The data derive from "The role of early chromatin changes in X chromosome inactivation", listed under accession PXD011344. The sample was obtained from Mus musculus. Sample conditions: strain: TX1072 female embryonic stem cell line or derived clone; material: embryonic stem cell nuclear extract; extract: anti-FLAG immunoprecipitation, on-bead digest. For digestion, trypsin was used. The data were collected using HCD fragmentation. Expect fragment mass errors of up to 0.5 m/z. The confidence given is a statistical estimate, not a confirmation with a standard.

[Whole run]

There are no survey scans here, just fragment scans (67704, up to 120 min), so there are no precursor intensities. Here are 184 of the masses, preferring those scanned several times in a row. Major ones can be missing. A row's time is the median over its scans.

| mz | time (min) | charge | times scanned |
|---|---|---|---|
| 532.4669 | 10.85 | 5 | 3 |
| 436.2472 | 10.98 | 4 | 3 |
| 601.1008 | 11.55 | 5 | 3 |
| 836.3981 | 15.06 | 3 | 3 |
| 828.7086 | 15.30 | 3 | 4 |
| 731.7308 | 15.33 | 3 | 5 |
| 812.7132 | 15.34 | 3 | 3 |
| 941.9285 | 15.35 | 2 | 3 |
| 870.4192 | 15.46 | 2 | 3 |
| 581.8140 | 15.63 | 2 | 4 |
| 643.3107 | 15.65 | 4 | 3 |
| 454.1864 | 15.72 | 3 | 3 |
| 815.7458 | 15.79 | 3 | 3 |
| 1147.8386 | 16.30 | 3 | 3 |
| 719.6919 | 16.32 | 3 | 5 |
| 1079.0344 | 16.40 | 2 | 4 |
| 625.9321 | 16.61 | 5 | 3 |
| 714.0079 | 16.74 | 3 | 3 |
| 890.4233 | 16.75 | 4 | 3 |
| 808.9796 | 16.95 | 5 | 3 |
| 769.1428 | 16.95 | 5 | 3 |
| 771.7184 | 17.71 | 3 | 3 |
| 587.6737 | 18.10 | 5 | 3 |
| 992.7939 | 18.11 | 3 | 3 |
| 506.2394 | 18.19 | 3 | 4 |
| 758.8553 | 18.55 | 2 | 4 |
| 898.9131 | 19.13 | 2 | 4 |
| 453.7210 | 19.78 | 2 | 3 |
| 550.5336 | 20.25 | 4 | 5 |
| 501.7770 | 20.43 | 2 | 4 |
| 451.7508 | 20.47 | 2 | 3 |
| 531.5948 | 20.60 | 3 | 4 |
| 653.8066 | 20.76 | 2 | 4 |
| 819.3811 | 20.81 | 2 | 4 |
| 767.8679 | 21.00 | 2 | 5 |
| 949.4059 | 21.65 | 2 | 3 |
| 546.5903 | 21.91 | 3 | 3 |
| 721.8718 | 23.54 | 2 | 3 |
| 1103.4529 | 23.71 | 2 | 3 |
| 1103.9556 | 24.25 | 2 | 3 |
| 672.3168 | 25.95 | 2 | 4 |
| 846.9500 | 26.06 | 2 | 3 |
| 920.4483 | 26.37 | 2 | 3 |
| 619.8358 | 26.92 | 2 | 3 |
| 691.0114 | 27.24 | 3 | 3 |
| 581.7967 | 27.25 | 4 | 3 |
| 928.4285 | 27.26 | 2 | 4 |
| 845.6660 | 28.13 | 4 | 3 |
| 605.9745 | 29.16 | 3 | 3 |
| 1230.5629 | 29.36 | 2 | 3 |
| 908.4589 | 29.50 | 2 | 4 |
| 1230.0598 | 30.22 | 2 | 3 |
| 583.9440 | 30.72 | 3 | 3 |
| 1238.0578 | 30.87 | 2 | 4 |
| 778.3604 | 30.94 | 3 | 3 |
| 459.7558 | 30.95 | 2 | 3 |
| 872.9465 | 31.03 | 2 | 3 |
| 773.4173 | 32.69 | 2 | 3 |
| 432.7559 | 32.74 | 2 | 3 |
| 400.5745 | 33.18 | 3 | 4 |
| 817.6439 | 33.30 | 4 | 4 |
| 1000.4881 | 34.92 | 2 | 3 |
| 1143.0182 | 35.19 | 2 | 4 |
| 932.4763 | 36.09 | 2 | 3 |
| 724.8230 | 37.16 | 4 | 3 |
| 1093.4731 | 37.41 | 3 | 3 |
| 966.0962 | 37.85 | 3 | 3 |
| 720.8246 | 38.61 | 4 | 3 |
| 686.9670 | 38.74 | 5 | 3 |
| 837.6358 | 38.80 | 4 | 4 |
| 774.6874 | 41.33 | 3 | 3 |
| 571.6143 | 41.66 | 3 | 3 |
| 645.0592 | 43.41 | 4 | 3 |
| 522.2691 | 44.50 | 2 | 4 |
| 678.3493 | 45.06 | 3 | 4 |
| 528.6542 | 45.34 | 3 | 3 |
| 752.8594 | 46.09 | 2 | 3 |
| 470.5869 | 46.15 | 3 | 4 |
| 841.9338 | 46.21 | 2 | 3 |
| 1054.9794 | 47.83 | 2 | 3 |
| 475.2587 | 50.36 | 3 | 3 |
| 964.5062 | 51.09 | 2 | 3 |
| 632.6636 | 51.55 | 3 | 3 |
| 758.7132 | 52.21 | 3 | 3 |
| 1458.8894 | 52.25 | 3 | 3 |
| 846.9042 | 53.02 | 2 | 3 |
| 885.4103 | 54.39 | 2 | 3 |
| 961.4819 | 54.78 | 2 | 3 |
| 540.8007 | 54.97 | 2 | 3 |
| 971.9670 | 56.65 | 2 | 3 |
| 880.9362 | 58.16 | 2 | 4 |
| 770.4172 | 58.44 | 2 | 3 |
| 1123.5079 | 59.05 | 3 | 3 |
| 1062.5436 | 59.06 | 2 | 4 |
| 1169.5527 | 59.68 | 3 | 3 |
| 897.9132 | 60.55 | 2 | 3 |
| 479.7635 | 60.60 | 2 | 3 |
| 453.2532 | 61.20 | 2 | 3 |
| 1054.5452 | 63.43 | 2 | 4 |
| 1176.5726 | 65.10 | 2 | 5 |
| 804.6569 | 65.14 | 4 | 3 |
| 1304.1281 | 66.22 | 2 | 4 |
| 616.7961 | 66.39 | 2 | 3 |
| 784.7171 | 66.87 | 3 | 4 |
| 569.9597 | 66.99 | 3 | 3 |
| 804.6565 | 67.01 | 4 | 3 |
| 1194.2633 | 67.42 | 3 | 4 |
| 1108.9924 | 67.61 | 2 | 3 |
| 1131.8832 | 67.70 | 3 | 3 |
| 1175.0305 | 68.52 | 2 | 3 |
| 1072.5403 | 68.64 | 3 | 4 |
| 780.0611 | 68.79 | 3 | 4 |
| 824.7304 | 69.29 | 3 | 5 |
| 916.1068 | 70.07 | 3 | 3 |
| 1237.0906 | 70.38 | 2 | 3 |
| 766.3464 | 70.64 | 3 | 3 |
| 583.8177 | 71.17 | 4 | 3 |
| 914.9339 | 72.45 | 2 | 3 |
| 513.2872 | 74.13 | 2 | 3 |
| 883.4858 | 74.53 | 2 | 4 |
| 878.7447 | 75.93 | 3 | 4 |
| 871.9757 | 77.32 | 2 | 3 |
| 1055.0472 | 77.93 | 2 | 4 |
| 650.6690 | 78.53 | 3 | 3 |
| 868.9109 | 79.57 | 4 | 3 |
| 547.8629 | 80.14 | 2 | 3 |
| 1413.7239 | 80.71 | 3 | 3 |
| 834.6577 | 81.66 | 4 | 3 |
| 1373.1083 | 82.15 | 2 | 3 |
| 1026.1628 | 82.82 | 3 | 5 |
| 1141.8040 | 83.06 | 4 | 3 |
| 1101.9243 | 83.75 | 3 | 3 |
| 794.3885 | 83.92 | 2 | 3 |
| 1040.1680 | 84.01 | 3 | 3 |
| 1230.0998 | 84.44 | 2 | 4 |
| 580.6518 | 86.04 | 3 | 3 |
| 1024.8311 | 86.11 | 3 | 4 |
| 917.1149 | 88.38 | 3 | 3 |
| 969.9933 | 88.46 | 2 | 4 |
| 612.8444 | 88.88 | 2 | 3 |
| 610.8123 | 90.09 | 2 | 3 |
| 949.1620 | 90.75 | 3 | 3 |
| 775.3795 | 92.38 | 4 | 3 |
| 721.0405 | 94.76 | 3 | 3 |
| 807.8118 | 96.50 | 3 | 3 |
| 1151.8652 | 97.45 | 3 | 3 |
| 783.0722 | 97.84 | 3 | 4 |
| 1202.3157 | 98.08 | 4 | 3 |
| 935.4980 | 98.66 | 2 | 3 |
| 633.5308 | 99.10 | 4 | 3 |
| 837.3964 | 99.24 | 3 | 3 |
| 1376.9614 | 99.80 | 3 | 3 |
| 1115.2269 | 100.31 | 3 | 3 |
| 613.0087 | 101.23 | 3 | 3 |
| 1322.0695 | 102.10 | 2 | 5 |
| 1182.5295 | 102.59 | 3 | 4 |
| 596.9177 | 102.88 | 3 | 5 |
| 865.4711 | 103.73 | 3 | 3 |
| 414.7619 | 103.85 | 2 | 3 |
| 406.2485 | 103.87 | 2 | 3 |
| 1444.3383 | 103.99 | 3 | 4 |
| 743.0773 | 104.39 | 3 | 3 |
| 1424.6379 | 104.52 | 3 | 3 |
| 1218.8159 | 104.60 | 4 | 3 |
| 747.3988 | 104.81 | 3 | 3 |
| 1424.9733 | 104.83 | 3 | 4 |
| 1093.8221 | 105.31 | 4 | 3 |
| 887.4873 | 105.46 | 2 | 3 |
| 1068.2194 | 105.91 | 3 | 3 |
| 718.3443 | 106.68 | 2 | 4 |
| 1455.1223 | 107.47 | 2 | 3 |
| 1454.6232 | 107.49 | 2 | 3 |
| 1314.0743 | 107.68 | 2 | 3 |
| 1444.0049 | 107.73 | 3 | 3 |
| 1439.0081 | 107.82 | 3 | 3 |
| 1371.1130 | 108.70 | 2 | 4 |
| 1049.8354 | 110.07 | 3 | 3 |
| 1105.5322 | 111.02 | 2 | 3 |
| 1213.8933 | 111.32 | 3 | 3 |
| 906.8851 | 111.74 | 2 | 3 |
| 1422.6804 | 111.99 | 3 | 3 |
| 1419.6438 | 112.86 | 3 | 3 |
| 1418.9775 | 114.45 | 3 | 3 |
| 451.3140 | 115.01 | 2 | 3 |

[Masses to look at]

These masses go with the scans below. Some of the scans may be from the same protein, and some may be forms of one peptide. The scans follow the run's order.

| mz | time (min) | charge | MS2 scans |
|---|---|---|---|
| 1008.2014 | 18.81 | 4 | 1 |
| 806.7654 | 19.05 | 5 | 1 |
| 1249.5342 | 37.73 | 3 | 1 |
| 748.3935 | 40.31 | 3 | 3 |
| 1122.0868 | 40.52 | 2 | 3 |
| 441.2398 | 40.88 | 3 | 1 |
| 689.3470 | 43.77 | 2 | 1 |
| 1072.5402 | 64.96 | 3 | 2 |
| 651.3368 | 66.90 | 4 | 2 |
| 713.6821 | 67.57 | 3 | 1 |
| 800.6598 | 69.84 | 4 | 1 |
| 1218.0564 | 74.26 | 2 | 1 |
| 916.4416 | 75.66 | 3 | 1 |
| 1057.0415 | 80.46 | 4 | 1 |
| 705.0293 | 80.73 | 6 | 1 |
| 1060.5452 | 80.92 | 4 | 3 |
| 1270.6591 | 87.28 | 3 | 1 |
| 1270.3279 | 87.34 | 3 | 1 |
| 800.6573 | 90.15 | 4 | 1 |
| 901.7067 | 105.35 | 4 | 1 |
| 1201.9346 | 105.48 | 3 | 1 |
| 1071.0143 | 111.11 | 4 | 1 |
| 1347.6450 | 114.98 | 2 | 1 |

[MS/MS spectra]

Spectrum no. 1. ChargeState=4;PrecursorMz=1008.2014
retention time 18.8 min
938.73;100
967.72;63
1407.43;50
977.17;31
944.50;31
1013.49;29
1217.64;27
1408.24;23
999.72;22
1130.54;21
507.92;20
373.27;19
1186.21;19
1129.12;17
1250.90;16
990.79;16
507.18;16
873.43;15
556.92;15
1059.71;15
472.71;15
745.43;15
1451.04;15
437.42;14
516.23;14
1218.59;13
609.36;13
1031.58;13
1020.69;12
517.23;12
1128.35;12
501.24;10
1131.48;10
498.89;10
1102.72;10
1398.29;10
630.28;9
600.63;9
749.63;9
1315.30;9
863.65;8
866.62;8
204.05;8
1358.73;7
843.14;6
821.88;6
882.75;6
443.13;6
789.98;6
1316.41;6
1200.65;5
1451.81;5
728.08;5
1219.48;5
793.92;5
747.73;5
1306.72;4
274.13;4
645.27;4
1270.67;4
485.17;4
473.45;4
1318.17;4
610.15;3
Labelled peaks: [(938.73, "y25³⁺"), (967.72, "y26³⁺"), (1407.43, "y25²⁺"), (977.17, "y17²⁺"), (944.50, "b9"), (1013.49, "b10-H2O or b29³⁺"), (1217.64, "b12"), (1130.54, "b11"), (373.27, "b7²⁺"), (1186.21, "y21²⁺"), (1250.90, "y22²⁺"), (873.43, "b8"), (472.71, "b9²⁺"), (745.43, "b7"), (1451.04, "y26²⁺"), (437.42, "b8²⁺"), (516.23, "b10²⁺"), (1218.59, "b12 M+1"), (609.36, "b12²⁺"), (1031.58, "b10"), (1020.69, "y18²⁺"), (501.24, "y4"), (1398.29, "y25-H2O²⁺"), (630.28, "b6"), (1315.30, "y23²⁺"), (1358.73, "y24²⁺"), (1200.65, "b12-NH3")]
Interpretation: RASSDLDQASVSPSEEDSESPSESEKTSDQDFTPEKK, confident
Protein: Hepatoma-derived growth factor-related protein 2 (Hdgfl2, Q3UMU9)

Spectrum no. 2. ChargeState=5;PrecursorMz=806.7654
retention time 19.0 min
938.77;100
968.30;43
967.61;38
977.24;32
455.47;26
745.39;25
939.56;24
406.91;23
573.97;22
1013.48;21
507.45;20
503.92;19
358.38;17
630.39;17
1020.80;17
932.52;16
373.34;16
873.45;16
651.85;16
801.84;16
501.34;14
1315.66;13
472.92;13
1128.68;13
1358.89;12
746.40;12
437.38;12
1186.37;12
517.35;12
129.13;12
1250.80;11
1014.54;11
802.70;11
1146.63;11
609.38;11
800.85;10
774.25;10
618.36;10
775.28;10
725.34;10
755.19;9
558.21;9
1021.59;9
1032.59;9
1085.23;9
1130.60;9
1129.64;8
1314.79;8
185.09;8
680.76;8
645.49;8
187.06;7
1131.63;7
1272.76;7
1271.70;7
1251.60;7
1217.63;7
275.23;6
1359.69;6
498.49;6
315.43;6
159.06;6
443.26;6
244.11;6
Same neutral mass as scan 1, at another charge and at about the same time. Shared peaks include that scan's y4, y17²⁺, y18²⁺, y21²⁺, y22²⁺, y24²⁺, y25³⁺ and y26³⁺.
Labelled peaks: [(938.77, "y25³⁺"), (967.61, "y26³⁺"), (977.24, "y17²⁺"), (745.39, "b7"), (1013.48, "b10-H2O or b29³⁺"), (630.39, "b6"), (1020.80, "y18²⁺"), (373.34, "b7²⁺"), (873.45, "b8"), (501.34, "y4"), (472.92, "b9²⁺"), (1128.68, "y20²⁺"), (1358.89, "y24²⁺"), (746.40, "b7 M+1"), (437.38, "b8²⁺"), (1186.37, "y21²⁺"), (517.35, "b5"), (129.13, "a1 or y1-H2O"), (1250.80, "y22²⁺"), (609.38, "b12²⁺"), (1085.23, "y19²⁺"), (1130.60, "b11"), (1314.79, "b13"), (680.76, "y18³⁺"), (1217.63, "b12"), (275.23, "y2"), (315.43, "b3")]
Interpretation: RASSDLDQASVSPSEEDSESPSESEKTSDQDFTPEKK, confident
Protein: Hepatoma-derived growth factor-related protein 2 (Hdgfl2, Q3UMU9)

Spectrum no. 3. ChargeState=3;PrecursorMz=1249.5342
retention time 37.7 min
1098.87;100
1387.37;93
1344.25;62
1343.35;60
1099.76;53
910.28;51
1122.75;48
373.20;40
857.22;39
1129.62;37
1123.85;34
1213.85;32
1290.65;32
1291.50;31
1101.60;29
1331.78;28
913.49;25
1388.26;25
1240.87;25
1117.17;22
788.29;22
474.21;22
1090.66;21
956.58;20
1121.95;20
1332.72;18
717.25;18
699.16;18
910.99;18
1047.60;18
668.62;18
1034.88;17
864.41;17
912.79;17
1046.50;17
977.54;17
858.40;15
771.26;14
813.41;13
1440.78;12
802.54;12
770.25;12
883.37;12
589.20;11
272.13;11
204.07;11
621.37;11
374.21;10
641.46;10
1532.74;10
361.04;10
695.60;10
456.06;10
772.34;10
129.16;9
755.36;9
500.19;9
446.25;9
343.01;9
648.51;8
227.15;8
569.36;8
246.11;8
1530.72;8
Labelled peaks: [(1343.35, "y24²⁺"), (373.20, "y3"), (1129.62, "y31³⁺"), (1331.78, "b26-H2O²⁺"), (788.29, "b8"), (474.21, "y4 or b5"), (956.58, "y17²⁺"), (1121.95, "y20²⁺"), (717.25, "b7"), (699.16, "b7-H2O"), (864.41, "y7"), (912.79, "y16²⁺"), (771.26, "b8-NH3"), (770.25, "b8-H2O"), (589.20, "b6"), (621.37, "y5"), (374.21, "y3 M+1"), (361.04, "b4"), (456.06, "b5-H2O or y4-H2O"), (129.16, "y1-H2O"), (446.25, "a5"), (343.01, "b4-H2O"), (648.51, "y11²⁺"), (246.11, "b3")]
Interpretation: ASSDLDQASVSPSEEDSESPSESEKTSDQDFTPEK isolated at M+1, probable
Protein: Hepatoma-derived growth factor-related protein 2 (Hdgfl2, Q3UMU9)

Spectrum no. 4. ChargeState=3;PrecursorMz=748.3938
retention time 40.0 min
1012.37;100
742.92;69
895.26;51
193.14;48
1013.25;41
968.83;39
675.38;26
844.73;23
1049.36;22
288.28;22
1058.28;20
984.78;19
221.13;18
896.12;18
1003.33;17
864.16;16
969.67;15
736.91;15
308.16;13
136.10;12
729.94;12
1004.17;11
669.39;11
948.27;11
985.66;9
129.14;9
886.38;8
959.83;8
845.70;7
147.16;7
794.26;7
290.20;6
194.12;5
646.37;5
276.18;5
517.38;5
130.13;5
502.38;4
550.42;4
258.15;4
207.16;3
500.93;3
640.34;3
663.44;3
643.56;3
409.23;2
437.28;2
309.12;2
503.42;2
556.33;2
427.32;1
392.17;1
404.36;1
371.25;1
Labelled peaks: [(1012.37, "y17²⁺"), (895.26, "y15²⁺"), (193.14, "a2"), (968.83, "y16²⁺"), (675.38, "y17³⁺"), (844.73, "y14²⁺"), (1049.36, "b18²⁺"), (984.78, "b17²⁺"), (221.13, "b2"), (1003.33, "y17-H2O²⁺"), (864.16, "b15²⁺"), (308.16, "b3"), (136.10, "imm(Y)"), (129.14, "y1-H2O"), (147.16, "y1"), (794.26, "y13²⁺"), (290.20, "b3-H2O"), (646.37, "y16³⁺"), (276.18, "y2"), (517.38, "y4"), (258.15, "y2-H2O"), (500.93, "y8²⁺"), (643.56, "y10²⁺"), (437.28, "b4-H2O"), (556.33, "b5")]
Interpretation: GYSFTTTAEREIVRDIKEK, confident
Protein: Actin, cytoplasmic 1 (Actb, P60710) (or a close relative)

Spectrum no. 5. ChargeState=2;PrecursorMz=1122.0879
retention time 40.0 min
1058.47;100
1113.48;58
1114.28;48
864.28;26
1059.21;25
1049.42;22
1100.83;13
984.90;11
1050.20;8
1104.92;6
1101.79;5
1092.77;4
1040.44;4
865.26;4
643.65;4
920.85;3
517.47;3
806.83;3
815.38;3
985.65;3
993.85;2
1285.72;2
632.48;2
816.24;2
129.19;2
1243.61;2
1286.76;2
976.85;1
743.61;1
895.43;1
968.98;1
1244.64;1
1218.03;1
The same neutral mass as scan 4, at another charge and at about the same time. The peaks in common include that scan's b15²⁺, b17²⁺, b18²⁺, y4 and y10²⁺.
Labelled peaks: [(1113.48, "parent-H2O²⁺"), (864.28, "b15²⁺"), (1049.42, "b18²⁺"), (984.90, "b17²⁺"), (643.65, "y10²⁺"), (517.47, "y4"), (1285.72, "y10"), (632.48, "y5"), (129.19, "y1-H2O"), (1243.61, "b11"), (1286.76, "y10 M+1"), (1244.64, "b11 M+1")]
Interpretation: GYSFTTTAEREIVRDIKEK, confident
Protein: Actin, cytoplasmic 1 (Actb, P60710) (or a close relative)

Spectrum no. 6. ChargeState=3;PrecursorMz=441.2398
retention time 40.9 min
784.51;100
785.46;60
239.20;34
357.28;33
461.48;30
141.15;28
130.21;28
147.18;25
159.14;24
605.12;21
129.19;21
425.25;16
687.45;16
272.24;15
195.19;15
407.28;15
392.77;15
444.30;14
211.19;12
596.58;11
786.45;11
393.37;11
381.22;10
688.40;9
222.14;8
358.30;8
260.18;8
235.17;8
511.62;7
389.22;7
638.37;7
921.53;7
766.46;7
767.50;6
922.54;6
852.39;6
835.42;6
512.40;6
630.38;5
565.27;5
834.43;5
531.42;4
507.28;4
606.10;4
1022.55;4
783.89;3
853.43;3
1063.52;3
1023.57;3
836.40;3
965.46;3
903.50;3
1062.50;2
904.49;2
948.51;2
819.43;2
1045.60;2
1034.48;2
Labelled peaks: [(784.51, "y7"), (785.46, "y7 M+1"), (357.28, "y3"), (461.48, "y8²⁺"), (130.21, "y1-NH3"), (147.18, "y1"), (159.14, "imm(W)"), (605.12, "y10²⁺"), (129.19, "y1-H2O"), (687.45, "y6"), (272.24, "a2"), (392.77, "y7²⁺"), (444.30, "y4"), (358.30, "y3 M+1"), (260.18, "y2"), (921.53, "y8"), (766.46, "y7-H2O"), (630.38, "y5"), (1022.55, "y9"), (1023.57, "y9 M+1"), (965.46, "b8"), (903.50, "y8-H2O"), (1062.50, "b9")]
Interpretation: IWTHPGWSPLK, confident
Protein: U4/U6 small nuclear ribonucleoprotein Prp4 (Prpf4, Q9DAW6)

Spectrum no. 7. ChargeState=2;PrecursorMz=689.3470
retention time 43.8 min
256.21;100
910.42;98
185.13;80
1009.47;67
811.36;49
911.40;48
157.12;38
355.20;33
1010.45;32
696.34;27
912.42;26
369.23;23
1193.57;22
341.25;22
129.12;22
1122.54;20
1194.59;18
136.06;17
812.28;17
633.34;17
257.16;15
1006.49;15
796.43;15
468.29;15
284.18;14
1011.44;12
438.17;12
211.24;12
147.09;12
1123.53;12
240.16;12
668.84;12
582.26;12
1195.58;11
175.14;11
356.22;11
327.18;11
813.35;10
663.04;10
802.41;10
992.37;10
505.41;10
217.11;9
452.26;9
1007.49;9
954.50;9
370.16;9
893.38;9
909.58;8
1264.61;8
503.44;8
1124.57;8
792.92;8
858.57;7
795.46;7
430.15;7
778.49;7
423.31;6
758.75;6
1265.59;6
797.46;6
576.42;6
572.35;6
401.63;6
Labelled peaks: [(256.21, "b3"), (910.42, "y9"), (185.13, "b2"), (1009.47, "y10"), (811.36, "y8"), (911.40, "y9 M+1"), (157.12, "a2"), (1010.45, "y10 M+1"), (696.34, "y7"), (369.23, "b4"), (1193.57, "y12"), (341.25, "a4"), (129.12, "y1-H2O"), (1122.54, "y11"), (1194.59, "y12 M+1"), (812.28, "y8 M+1"), (796.43, "b8"), (468.29, "b5"), (438.17, "y4"), (147.09, "y1"), (1123.53, "y11 M+1"), (582.26, "y6"), (505.41, "y10²⁺"), (893.38, "y9-NH3"), (1264.61, "y13"), (778.49, "b8-H2O"), (1265.59, "y13 M+1"), (797.46, "b8 M+1")]
Interpretation: IAALVVDNGSGMCK, confident
Protein: Actin, cytoplasmic 1 (Actb, P60710)

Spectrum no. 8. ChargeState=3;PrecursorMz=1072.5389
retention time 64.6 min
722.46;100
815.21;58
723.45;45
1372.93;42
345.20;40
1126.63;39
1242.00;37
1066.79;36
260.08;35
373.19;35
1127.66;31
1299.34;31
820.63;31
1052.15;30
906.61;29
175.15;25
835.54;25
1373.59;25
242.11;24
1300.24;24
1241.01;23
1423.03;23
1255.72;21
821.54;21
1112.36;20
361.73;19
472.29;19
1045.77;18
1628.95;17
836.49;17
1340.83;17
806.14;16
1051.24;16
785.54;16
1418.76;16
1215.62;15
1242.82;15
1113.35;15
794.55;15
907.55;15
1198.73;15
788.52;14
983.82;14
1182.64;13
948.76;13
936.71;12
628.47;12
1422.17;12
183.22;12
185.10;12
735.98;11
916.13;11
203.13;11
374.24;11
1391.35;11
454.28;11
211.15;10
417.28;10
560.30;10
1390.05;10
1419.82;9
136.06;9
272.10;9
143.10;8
Labelled peaks: [(722.46, "y6"), (815.21, "y14²⁺"), (723.45, "y6 M+1"), (1372.93, "y25²⁺ or b26²⁺"), (345.20, "a4"), (1126.63, "y10"), (1242.00, "y23²⁺"), (1066.79, "parent-H2O³⁺"), (260.08, "b3"), (373.19, "b4"), (1127.66, "y10 M+1"), (1299.34, "y24²⁺"), (906.61, "y8"), (175.15, "y1"), (835.54, "y7"), (242.11, "b3-H2O"), (1255.72, "y11"), (1112.36, "y20²⁺"), (361.73, "y6²⁺"), (472.29, "b5 or y4"), (1045.77, "b20²⁺"), (1628.95, "y14"), (836.49, "y7 M+1"), (785.54, "b16-H2O²⁺"), (1418.76, "y12"), (794.55, "b16²⁺"), (907.55, "y8 M+1"), (983.82, "y17²⁺"), (948.76, "y26³⁺"), (628.47, "y11²⁺"), (1422.17, "y26²⁺"), (185.10, "b2-H2O"), (735.98, "b15-H2O²⁺ or y20-H2O³⁺"), (203.13, "b2"), (374.24, "b4 M+1"), (1419.82, "y12 M+1"), (136.06, "imm(Y)")]
Interpretation: TTGIVM(ox)DSGDGVTHTVPIYEGYALPH(ox)AILR, unlikely; alternatively TTGIVM(ox)DSGDGVTHTVPIYEGYALP(ox)HAILR, unlikely
Protein: Actin, cytoplasmic 1 (Actb, P60710) (or a close relative), if the peptide is right

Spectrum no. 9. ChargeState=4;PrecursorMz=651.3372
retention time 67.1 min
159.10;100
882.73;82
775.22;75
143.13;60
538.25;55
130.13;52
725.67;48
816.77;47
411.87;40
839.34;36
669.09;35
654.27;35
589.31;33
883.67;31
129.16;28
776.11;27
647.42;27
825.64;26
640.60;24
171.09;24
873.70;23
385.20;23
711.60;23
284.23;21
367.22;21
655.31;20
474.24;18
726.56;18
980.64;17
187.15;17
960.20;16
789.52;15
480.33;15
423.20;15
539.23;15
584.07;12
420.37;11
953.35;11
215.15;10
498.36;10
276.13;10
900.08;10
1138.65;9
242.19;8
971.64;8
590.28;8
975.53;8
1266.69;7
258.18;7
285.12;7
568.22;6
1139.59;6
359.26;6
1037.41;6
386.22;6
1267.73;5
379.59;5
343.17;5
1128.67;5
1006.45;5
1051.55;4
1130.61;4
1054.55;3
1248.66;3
Labelled peaks: [(159.10, "imm(W)"), (882.73, "b16²⁺"), (775.22, "b14²⁺"), (143.13, "a2"), (538.25, "y4"), (130.13, "y1-NH3"), (725.67, "b13²⁺"), (839.34, "y6"), (669.09, "b12²⁺"), (129.16, "y1-H2O"), (825.64, "b15²⁺"), (640.60, "b11²⁺ or b6"), (171.09, "b2"), (873.70, "b16-H2O²⁺"), (385.20, "b4"), (284.23, "b3"), (367.22, "b4-H2O"), (480.33, "b5-H2O"), (423.20, "y3"), (539.23, "y4 M+1"), (420.37, "y6²⁺"), (953.35, "y7"), (498.36, "b5"), (276.13, "y2"), (975.53, "b17²⁺"), (1266.69, "y10"), (258.18, "y2-H2O"), (1037.41, "y8-NH3"), (386.22, "b4 M+1"), (1267.73, "y10 M+1"), (1054.55, "y8"), (1248.66, "y10-H2O")]
Interpretation: GILTLK(me)YPIEHGIVTNWDDM(ox)EK, unlikely
Protein: Actin, cytoplasmic 1 (Actb, P60710) (or a close relative), if the peptide is right

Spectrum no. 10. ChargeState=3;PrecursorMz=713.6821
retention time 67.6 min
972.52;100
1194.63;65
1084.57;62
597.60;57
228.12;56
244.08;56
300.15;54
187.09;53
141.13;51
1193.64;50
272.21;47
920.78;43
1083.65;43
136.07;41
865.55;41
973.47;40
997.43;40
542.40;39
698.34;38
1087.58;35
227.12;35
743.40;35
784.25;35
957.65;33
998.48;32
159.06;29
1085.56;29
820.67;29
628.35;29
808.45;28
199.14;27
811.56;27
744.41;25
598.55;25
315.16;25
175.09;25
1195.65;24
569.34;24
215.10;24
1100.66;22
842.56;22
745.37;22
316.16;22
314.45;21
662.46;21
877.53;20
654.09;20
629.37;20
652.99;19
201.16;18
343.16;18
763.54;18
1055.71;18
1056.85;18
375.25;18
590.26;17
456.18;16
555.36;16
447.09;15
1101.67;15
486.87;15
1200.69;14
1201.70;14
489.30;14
Labelled peaks: [(597.60, "y11²⁺"), (300.15, "b2"), (1193.64, "y11"), (272.21, "a2"), (920.78, "y17²⁺"), (997.43, "y9"), (698.34, "y6"), (998.48, "y9 M+1"), (159.06, "imm(W)"), (820.67, "y15²⁺"), (811.56, "y7 or y15-H2O²⁺"), (175.09, "y1"), (569.34, "y5"), (652.99, "y12-H2O²⁺"), (375.25, "y3")]
Interpretation: LWSLDSDEPVADIEGHTVR, probable
Protein: U4/U6 small nuclear ribonucleoprotein Prp4 (Prpf4, Q9DAW6)

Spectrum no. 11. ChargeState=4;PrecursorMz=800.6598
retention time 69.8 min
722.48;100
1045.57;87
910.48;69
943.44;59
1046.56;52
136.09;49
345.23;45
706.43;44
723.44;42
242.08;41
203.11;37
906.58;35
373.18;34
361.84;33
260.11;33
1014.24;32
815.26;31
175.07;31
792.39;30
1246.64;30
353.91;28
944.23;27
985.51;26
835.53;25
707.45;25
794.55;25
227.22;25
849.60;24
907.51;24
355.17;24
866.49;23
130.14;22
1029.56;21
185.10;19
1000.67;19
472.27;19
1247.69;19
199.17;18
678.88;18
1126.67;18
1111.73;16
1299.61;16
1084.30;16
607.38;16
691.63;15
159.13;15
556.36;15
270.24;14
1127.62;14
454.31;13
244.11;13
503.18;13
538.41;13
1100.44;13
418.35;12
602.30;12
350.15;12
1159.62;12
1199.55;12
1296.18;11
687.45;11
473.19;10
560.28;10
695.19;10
Labelled peaks: nothing assigned
Interpretation: no peptide assigned

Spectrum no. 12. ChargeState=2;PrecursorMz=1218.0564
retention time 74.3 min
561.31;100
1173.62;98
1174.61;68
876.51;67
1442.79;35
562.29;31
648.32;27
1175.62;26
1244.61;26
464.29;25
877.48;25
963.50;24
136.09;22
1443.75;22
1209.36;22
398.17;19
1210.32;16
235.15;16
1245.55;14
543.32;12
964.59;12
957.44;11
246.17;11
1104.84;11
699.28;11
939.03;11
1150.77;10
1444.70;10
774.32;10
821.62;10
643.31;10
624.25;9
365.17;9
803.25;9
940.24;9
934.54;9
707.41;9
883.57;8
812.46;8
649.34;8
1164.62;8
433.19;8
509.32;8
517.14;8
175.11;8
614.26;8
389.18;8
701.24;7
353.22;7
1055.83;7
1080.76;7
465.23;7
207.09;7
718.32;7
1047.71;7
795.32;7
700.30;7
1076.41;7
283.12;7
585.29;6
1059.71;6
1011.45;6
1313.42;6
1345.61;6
Labelled peaks: [(561.31, "y5"), (1173.62, "y11"), (1174.61, "y11 M+1"), (876.51, "y8"), (1442.79, "y14"), (562.29, "y5 M+1"), (648.32, "y6"), (1244.61, "y12"), (464.29, "y4"), (877.48, "y8 M+1"), (963.50, "y9"), (1443.75, "y14 M+1"), (1209.36, "parent-H2O²⁺"), (398.17, "b3"), (235.15, "b2"), (543.32, "y5-H2O"), (964.59, "y9 M+1"), (699.28, "b6-NH3"), (649.34, "y6 M+1"), (465.23, "y4 M+1"), (207.09, "a2"), (1345.61, "y13")]
Interpretation: YAYFNGCSSPTAPLSPMSPPGYK, confident
Protein: Gap junction alpha-1 protein (Gja1, P23242)

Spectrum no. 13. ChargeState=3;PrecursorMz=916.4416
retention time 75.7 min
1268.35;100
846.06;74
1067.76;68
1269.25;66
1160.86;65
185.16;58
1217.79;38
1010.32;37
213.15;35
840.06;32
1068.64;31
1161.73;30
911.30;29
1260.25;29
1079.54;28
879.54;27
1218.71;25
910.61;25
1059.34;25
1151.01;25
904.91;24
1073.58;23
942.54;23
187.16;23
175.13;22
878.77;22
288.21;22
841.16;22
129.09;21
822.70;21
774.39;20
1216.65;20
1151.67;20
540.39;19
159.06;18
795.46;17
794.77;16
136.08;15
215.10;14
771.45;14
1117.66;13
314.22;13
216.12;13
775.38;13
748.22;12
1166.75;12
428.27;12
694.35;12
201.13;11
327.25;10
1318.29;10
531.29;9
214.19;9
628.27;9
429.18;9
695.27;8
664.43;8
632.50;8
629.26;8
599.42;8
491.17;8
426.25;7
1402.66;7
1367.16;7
Labelled peaks: [(1268.35, "y19²⁺"), (846.06, "y19³⁺"), (1067.76, "y16²⁺"), (1160.86, "y17²⁺"), (185.16, "a2"), (1217.79, "y18²⁺"), (1010.32, "y15²⁺"), (213.15, "b2"), (1079.54, "y8"), (910.61, "parent-H2O³⁺"), (942.54, "y7"), (175.13, "y1"), (288.21, "y2"), (822.70, "y12²⁺"), (774.39, "y17³⁺"), (1216.65, "y9"), (1151.67, "y17-H2O²⁺"), (540.39, "y8²⁺"), (159.06, "imm(W)"), (136.08, "imm(Y)"), (314.22, "b3"), (428.27, "b4"), (694.35, "y5"), (531.29, "y4"), (664.43, "b11-H2O²⁺"), (1402.66, "y10")]
Interpretation: IVTNWDDMEKIWHHTFYNELR, confident
Protein: Actin, cytoplasmic 1 (Actb, P60710) (or a close relative)

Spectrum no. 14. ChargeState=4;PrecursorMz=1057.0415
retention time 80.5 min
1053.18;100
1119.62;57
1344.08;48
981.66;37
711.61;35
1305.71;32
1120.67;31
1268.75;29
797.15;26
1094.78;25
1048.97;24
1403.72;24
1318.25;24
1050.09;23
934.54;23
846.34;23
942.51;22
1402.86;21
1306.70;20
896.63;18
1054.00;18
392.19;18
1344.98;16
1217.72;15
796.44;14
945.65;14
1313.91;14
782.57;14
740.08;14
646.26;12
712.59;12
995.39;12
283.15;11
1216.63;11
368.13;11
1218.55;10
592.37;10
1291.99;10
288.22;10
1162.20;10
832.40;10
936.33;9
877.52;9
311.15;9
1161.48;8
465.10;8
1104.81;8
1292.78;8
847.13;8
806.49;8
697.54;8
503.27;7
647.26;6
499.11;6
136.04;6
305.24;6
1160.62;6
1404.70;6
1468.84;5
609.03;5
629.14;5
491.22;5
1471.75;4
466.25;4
Relative to scan 13, this peptide measures about 1477.83 Da heavier. Shared peaks include scan 13's y2, y7, y9, y17²⁺ and y18²⁺.
Labelled peaks: [(711.61, "b12²⁺"), (846.34, "b15²⁺"), (942.51, "y7"), (1402.86, "y22²⁺ or y10"), (896.63, "b16²⁺"), (392.19, "b7²⁺"), (1217.72, "y18²⁺"), (796.44, "b14²⁺"), (945.65, "b8"), (782.57, "b7"), (740.08, "b13²⁺"), (1216.63, "y9"), (1291.99, "b22²⁺"), (288.22, "y2"), (1161.48, "b20²⁺"), (136.04, "imm(Y)"), (1160.62, "y17²⁺"), (609.03, "y9²⁺")]
Interpretation: RGILTLKYPIEHGIVTNWDDMEKIWHHTFYNELR, probable
Protein: Actin, cytoplasmic 1 (Actb, P60710) (or a close relative)

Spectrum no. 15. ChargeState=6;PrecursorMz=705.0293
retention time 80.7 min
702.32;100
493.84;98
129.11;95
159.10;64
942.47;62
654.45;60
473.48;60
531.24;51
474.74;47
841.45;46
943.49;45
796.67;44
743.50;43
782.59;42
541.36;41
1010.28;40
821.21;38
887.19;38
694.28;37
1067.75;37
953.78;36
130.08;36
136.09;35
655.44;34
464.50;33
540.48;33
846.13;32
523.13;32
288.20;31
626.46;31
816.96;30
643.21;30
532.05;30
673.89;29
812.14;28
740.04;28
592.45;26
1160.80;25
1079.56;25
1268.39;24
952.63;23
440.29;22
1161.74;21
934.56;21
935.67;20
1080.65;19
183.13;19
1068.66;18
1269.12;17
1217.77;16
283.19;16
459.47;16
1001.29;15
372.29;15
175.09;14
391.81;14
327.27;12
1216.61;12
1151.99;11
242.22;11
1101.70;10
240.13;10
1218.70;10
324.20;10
The same neutral mass as scan 14, at another charge and at about the same time. Recurring here: scan 14's b7²⁺, b13²⁺, b14²⁺, y2, y7, y9, y17²⁺ and y18²⁺.
Labelled peaks: [(129.11, "a1"), (159.10, "imm(W)"), (942.47, "y7"), (654.45, "b6"), (473.48, "b8²⁺"), (531.24, "y4"), (841.45, "y6"), (943.49, "y7 M+1"), (796.67, "b14²⁺"), (782.59, "b7"), (541.36, "b5"), (887.19, "y13²⁺"), (694.28, "y5"), (1067.75, "y16²⁺"), (953.78, "b17²⁺"), (136.09, "imm(Y)"), (540.48, "y8²⁺"), (846.13, "b15²⁺ or y19³⁺"), (288.20, "y2"), (643.21, "b11²⁺"), (812.14, "y18³⁺"), (740.04, "b13²⁺"), (1160.80, "y17²⁺"), (1079.56, "y8"), (1268.39, "y19²⁺"), (952.63, "y14²⁺"), (440.29, "b4"), (1080.65, "y8 M+1"), (1217.77, "y18²⁺"), (175.09, "y1"), (391.81, "b7²⁺"), (327.27, "b3"), (1216.61, "y9")]
Interpretation: RGILTLKYPIEHGIVTNWDDMEKIWHHTFYNELR, confident
Protein: Actin, cytoplasmic 1 (Actb, P60710) (or a close relative)

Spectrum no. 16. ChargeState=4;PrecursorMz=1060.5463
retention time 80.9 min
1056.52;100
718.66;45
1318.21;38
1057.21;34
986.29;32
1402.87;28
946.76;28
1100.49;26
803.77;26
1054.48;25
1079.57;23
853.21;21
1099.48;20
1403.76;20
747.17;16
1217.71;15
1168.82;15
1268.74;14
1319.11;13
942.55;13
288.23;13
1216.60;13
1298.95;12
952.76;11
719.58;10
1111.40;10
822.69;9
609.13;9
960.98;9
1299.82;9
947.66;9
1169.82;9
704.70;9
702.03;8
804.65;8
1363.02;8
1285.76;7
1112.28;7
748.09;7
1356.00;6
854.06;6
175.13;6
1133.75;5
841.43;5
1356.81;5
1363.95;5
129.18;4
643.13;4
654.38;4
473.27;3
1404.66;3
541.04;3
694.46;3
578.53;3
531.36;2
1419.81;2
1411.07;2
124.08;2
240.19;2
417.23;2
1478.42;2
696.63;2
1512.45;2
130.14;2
Against scan 14, this peptide measures about 14.02 Da heavier. Recurring here: that scan's y2, y7, y9, y9²⁺ and y18²⁺. Shifted by that mass, divided by the ion's charge: scan 14's b12²⁺ to 718.66, b13²⁺ to 747.17, b14²⁺ to 803.77, b15²⁺ to 853.21, b20²⁺ to 1168.82.
Labelled peaks: [(718.66, "b12²⁺"), (1402.87, "y22²⁺"), (946.76, "b24³⁺"), (803.77, "b14²⁺"), (1054.48, "b26³⁺"), (1079.57, "y8"), (853.21, "b15²⁺"), (747.17, "b13²⁺"), (1217.71, "y18²⁺"), (1168.82, "b20²⁺"), (942.55, "y7"), (288.23, "y2"), (1216.60, "y9"), (1298.95, "b22²⁺ or b11"), (952.76, "y14²⁺"), (1111.40, "b19²⁺"), (822.69, "y12²⁺"), (609.13, "y9²⁺"), (960.98, "b17²⁺"), (702.03, "y10²⁺"), (1363.02, "b23²⁺"), (175.13, "y1"), (1133.75, "b28³⁺"), (841.43, "y6"), (129.18, "a1"), (654.38, "b6"), (694.46, "y5"), (531.36, "y4"), (417.23, "y3")]
Interpretation: RGILTLK(me)YPIEHGIVTNWDDMEKIWHHTFYNELR, probable
Protein: Actin, cytoplasmic 1 (Actb, P60710) (or a close relative)

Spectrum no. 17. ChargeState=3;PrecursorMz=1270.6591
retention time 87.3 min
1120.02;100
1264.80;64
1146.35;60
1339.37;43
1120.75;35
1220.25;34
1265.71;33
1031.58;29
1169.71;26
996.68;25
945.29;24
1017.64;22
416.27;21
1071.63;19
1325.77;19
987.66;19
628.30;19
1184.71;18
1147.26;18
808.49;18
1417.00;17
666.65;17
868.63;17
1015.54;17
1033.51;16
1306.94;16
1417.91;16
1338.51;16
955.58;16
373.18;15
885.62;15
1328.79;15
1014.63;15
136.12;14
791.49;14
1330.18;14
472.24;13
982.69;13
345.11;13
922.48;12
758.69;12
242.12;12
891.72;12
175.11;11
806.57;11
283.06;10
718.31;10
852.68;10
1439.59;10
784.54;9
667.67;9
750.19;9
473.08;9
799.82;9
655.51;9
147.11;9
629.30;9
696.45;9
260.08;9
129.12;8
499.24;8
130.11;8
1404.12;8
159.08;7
Labelled peaks: nothing assigned
Interpretation: not identified

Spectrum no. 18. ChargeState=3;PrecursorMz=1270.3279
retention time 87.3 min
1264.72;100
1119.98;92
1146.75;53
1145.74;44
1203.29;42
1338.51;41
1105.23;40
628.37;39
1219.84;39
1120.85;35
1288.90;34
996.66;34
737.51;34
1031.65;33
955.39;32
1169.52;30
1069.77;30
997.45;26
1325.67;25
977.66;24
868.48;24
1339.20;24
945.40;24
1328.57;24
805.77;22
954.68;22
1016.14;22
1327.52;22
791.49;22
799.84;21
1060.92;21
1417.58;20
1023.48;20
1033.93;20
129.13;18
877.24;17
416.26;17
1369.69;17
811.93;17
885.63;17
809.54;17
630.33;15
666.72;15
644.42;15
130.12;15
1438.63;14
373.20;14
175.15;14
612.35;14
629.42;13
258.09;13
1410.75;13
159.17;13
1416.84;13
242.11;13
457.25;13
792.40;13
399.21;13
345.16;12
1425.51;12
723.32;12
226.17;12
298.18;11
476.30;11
Labelled peaks: [(1264.72, "parent-H2O³⁺"), (1119.98, "y20²⁺"), (1203.29, "y34³⁺"), (1338.51, "y24²⁺"), (1219.84, "y22²⁺"), (1031.65, "y29³⁺"), (1169.52, "y21²⁺"), (1069.77, "y30³⁺"), (868.48, "y16²⁺"), (416.26, "y4"), (666.72, "y12²⁺"), (644.42, "y6"), (373.20, "b4"), (175.15, "y1"), (1416.84, "y26²⁺"), (242.11, "b3-H2O"), (457.25, "y8²⁺"), (399.21, "y4-NH3")]
Interpretation: TTGIVMDSGDGVTHTVPIYEGYALPHAILRLDLAGR, probable
Protein: Actin, cytoplasmic 1 (Actb, P60710) (or a close relative)

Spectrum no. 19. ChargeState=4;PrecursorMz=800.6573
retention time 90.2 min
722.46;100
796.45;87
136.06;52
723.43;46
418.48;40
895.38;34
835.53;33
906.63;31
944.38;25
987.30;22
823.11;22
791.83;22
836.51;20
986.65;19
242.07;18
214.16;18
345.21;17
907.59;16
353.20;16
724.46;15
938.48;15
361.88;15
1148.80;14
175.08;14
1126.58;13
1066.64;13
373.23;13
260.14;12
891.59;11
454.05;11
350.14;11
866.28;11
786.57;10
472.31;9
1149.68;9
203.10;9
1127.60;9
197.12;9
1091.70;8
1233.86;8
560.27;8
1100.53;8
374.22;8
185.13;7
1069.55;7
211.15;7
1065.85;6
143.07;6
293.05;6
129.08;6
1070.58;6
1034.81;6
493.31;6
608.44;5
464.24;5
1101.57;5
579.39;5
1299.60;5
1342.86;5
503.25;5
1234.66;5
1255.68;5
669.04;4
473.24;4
Labelled peaks: [(722.46, "y6"), (796.45, "parent-H2O⁴⁺"), (136.06, "imm(Y)"), (723.43, "y6 M+1"), (418.48, "y7²⁺"), (835.53, "y7"), (906.63, "y8"), (836.51, "y7 M+1"), (242.07, "b3-H2O"), (345.21, "a4"), (907.59, "y8 M+1"), (361.88, "y6²⁺"), (175.08, "y1 or a2"), (1126.58, "y10"), (373.23, "b4"), (260.14, "b3"), (891.59, "b18²⁺"), (786.57, "b16²⁺"), (472.31, "y4 or b5"), (203.10, "b2"), (1127.60, "y10 M+1"), (185.13, "b2-H2O"), (1069.55, "y9"), (608.44, "y5-NH3"), (1299.60, "y24²⁺"), (1255.68, "y11")]
Interpretation: TTGIVMDSGDGVTHTVPIYEGYALPH(ox)AILR, possible; alternatively TTGIVMDSGDGVTHTVPIYEGYALP(ox)HAILR, unlikely
Protein: Actin, cytoplasmic 1 (Actb, P60710) (or a close relative), if the peptide is right

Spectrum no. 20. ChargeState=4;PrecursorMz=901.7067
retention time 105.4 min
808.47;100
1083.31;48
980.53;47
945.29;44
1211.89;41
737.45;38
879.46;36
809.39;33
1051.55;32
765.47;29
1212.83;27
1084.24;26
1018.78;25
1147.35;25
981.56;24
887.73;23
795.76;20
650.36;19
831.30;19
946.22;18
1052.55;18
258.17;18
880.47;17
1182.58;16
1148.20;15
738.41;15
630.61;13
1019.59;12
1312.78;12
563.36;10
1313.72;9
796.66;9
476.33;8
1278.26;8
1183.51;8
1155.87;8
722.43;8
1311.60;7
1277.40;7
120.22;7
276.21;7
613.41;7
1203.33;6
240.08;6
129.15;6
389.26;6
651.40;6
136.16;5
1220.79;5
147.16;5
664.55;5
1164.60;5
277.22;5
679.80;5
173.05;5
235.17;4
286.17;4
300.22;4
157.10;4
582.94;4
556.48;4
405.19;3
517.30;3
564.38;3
Labelled peaks: [(808.47, "y8"), (1083.31, "b18²⁺"), (980.53, "y10"), (945.29, "b16²⁺"), (1211.89, "b20²⁺"), (737.45, "y7"), (879.46, "y9"), (809.39, "y8 M+1"), (1051.55, "y11"), (765.47, "b19³⁺"), (1018.78, "b17²⁺"), (1147.35, "b19²⁺"), (981.56, "y10 M+1"), (887.73, "b15²⁺"), (795.76, "b13²⁺"), (650.36, "y6"), (831.30, "b14²⁺"), (1052.55, "y11 M+1"), (258.17, "y2-H2O"), (880.47, "y9 M+1"), (1182.58, "y12"), (738.41, "y7 M+1"), (630.61, "b16³⁺"), (1312.78, "b22²⁺"), (563.36, "y5"), (476.33, "y4"), (1183.51, "y12 M+1"), (1311.60, "y13"), (1277.40, "b21²⁺"), (120.22, "imm(F)"), (276.21, "y2"), (613.41, "b5"), (129.15, "y1-H2O"), (389.26, "y3"), (651.40, "y6 M+1"), (136.16, "imm(Y)"), (147.16, "y1"), (664.55, "b11²⁺"), (1164.60, "y12-H2O"), (556.48, "b9²⁺"), (564.38, "y5 M+1")]
Interpretation: EIVRDIKEKLCYVALDFEQEMATAASSSSLEK, confident
Protein: Actin, cytoplasmic 1 (Actb, P60710) (or a close relative)

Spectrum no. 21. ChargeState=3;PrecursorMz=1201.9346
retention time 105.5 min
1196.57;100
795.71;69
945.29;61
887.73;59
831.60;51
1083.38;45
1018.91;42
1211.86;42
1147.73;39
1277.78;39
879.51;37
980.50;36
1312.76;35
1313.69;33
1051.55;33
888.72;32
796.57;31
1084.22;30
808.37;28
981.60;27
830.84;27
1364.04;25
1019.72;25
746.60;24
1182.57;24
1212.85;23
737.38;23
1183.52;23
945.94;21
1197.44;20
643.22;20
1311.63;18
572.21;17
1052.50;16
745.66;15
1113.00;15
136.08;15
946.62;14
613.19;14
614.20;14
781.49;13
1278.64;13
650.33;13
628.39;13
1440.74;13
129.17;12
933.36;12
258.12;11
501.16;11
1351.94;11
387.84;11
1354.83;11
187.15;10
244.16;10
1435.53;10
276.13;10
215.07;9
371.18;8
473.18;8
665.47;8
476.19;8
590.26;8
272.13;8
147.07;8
Same neutral mass as scan 20, in a different charge state and at about the same time. Shared peaks include that scan's y6, y7, y8, y9, y10, y11, y12 and y13.
Labelled peaks: [(795.71, "b13²⁺"), (945.29, "b16²⁺"), (887.73, "b15²⁺"), (1083.38, "b18²⁺"), (1018.91, "b17²⁺"), (1211.86, "b20²⁺"), (879.51, "y9"), (980.50, "y10"), (1312.76, "b22²⁺"), (1051.55, "y11"), (808.37, "y8"), (981.60, "y10 M+1"), (1182.57, "y12"), (737.38, "y7"), (1311.63, "y13"), (1052.50, "y11 M+1"), (136.08, "imm(Y)"), (613.19, "b5 or b10²⁺"), (650.33, "y6"), (129.17, "y1-H2O"), (258.12, "y2-H2O"), (276.13, "y2"), (215.07, "a2"), (476.19, "y4"), (147.07, "y1")]
Interpretation: EIVRDIKEKLCYVALDFEQEMATAASSSSLEK, confident
Protein: Actin, cytoplasmic 1 (Actb, P60710) (or a close relative)

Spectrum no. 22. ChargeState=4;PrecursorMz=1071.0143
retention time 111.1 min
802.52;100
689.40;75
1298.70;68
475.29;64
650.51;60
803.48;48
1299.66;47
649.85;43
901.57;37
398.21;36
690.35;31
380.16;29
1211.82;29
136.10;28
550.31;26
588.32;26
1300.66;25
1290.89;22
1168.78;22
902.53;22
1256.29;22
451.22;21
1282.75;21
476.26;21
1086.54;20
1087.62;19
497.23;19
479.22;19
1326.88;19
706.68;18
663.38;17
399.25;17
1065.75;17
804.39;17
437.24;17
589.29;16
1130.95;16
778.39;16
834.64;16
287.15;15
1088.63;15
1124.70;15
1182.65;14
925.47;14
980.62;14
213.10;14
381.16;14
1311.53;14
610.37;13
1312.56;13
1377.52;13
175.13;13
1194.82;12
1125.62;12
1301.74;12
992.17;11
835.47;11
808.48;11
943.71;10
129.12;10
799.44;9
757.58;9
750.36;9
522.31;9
Labelled peaks: nothing assigned
Interpretation: no reliable match

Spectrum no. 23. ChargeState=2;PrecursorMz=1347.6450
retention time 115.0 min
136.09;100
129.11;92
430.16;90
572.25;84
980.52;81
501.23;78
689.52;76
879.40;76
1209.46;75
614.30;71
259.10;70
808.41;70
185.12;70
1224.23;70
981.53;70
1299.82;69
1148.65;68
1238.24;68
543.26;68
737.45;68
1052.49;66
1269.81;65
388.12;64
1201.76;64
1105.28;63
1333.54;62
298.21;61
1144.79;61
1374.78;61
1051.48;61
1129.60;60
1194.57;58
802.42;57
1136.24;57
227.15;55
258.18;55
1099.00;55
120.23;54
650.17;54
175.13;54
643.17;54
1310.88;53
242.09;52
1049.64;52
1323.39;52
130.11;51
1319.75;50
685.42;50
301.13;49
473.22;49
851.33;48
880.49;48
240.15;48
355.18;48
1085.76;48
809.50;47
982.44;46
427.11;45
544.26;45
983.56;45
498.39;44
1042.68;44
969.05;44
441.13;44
Labelled peaks: [(136.09, "imm(Y)"), (129.11, "y1-H2O"), (980.52, "y10"), (879.40, "y9"), (808.41, "y8"), (737.45, "y7"), (1051.48, "y11"), (258.18, "b2"), (120.23, "imm(F)"), (650.17, "y6"), (880.49, "y9 M+1"), (240.15, "b2-H2O"), (809.50, "y8 M+1")]
Interpretation: EKLCYVALGFEQEMATAASSSSLEK isolated at M+2, possible; alternatively EKLCYVALGFEQ(deam)EMATAASSSSLEK isolated at M+1, unlikely
Protein: a variant or close relative of Actin, cytoplasmic 1 (Actb, P60710), if the peptide is right

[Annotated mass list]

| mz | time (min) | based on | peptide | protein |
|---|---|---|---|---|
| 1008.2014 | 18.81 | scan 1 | RASSDLDQASVSPSEEDSESPSESEKTSDQDFTPEKK | Hdgfl2 |
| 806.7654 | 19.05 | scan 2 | RASSDLDQASVSPSEEDSESPSESEKTSDQDFTPEKK | Hdgfl2 |
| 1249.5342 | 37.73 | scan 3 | ASSDLDQASVSPSEEDSESPSESEKTSDQDFTPEK isolated at M+1 | Hdgfl2 |
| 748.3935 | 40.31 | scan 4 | GYSFTTTAEREIVRDIKEK | Actb (or a close relative) |
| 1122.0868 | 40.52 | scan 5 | GYSFTTTAEREIVRDIKEK | Actb (or a close relative) |
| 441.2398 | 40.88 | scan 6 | IWTHPGWSPLK | Prpf4 |
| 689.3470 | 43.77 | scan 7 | IAALVVDNGSGMCK | Actb |
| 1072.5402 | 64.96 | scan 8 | TTGIVM(ox)DSGDGVTHTVPIYEGYALPH(ox)AILR (only a guess) | Actb (or a close relative), if the peptide is right |
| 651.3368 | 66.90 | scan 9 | GILTLK(me)YPIEHGIVTNWDDM(ox)EK (only a guess) | Actb (or a close relative), if the peptide is right |
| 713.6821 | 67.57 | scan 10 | LWSLDSDEPVADIEGHTVR | Prpf4 |
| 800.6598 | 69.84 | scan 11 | unknown | - |
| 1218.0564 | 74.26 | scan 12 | YAYFNGCSSPTAPLSPMSPPGYK | Gja1 |
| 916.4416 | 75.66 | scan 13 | IVTNWDDMEKIWHHTFYNELR | Actb (or a close relative) |
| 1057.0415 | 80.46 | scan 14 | RGILTLKYPIEHGIVTNWDDMEKIWHHTFYNELR | Actb (or a close relative) |
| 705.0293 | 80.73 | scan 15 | RGILTLKYPIEHGIVTNWDDMEKIWHHTFYNELR | Actb (or a close relative) |
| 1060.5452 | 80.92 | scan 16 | RGILTLK(me)YPIEHGIVTNWDDMEKIWHHTFYNELR | Actb (or a close relative) |
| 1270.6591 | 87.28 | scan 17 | unknown | - |
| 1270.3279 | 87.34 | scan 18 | TTGIVMDSGDGVTHTVPIYEGYALPHAILRLDLAGR | Actb (or a close relative) |
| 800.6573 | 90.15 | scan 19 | TTGIVMDSGDGVTHTVPIYEGYALPH(ox)AILR (only a guess) | Actb (or a close relative), if the peptide is right |
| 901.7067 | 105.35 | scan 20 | EIVRDIKEKLCYVALDFEQEMATAASSSSLEK | Actb (or a close relative) |
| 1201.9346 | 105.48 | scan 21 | EIVRDIKEKLCYVALDFEQEMATAASSSSLEK | Actb (or a close relative) |
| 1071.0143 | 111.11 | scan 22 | unknown | - |
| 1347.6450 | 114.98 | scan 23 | EKLCYVALGFEQEMATAASSSSLEK isolated at M+2 (only a guess) | a variant or close relative of Actb, if the peptide is right |

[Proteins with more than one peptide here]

- Scans 1, 2 and 3: 2 peptides of Hepatoma-derived growth factor-related protein 2 (Hdgfl2, Q3UMU9). These scans cover residues 172-208 of its 669 residues.
- Scans 4, 5, 7, 13, 14, 15, 16, 18, 20 and 21: 6 peptides of Actin, cytoplasmic 1 (Actb, P60710). These scans cover residues 5-18, 62-95, 148-183 and 197-238 of its 375 residues. 5 of the peptides could also come from a close relative. Scans 8, 9, 19 and 23 may belong here too.
- Scans 6 and 10: 2 peptides of U4/U6 small nuclear ribonucleoprotein Prp4 (Prpf4, Q9DAW6). These scans cover residues 306-324 and 475-485 of its 521 residues.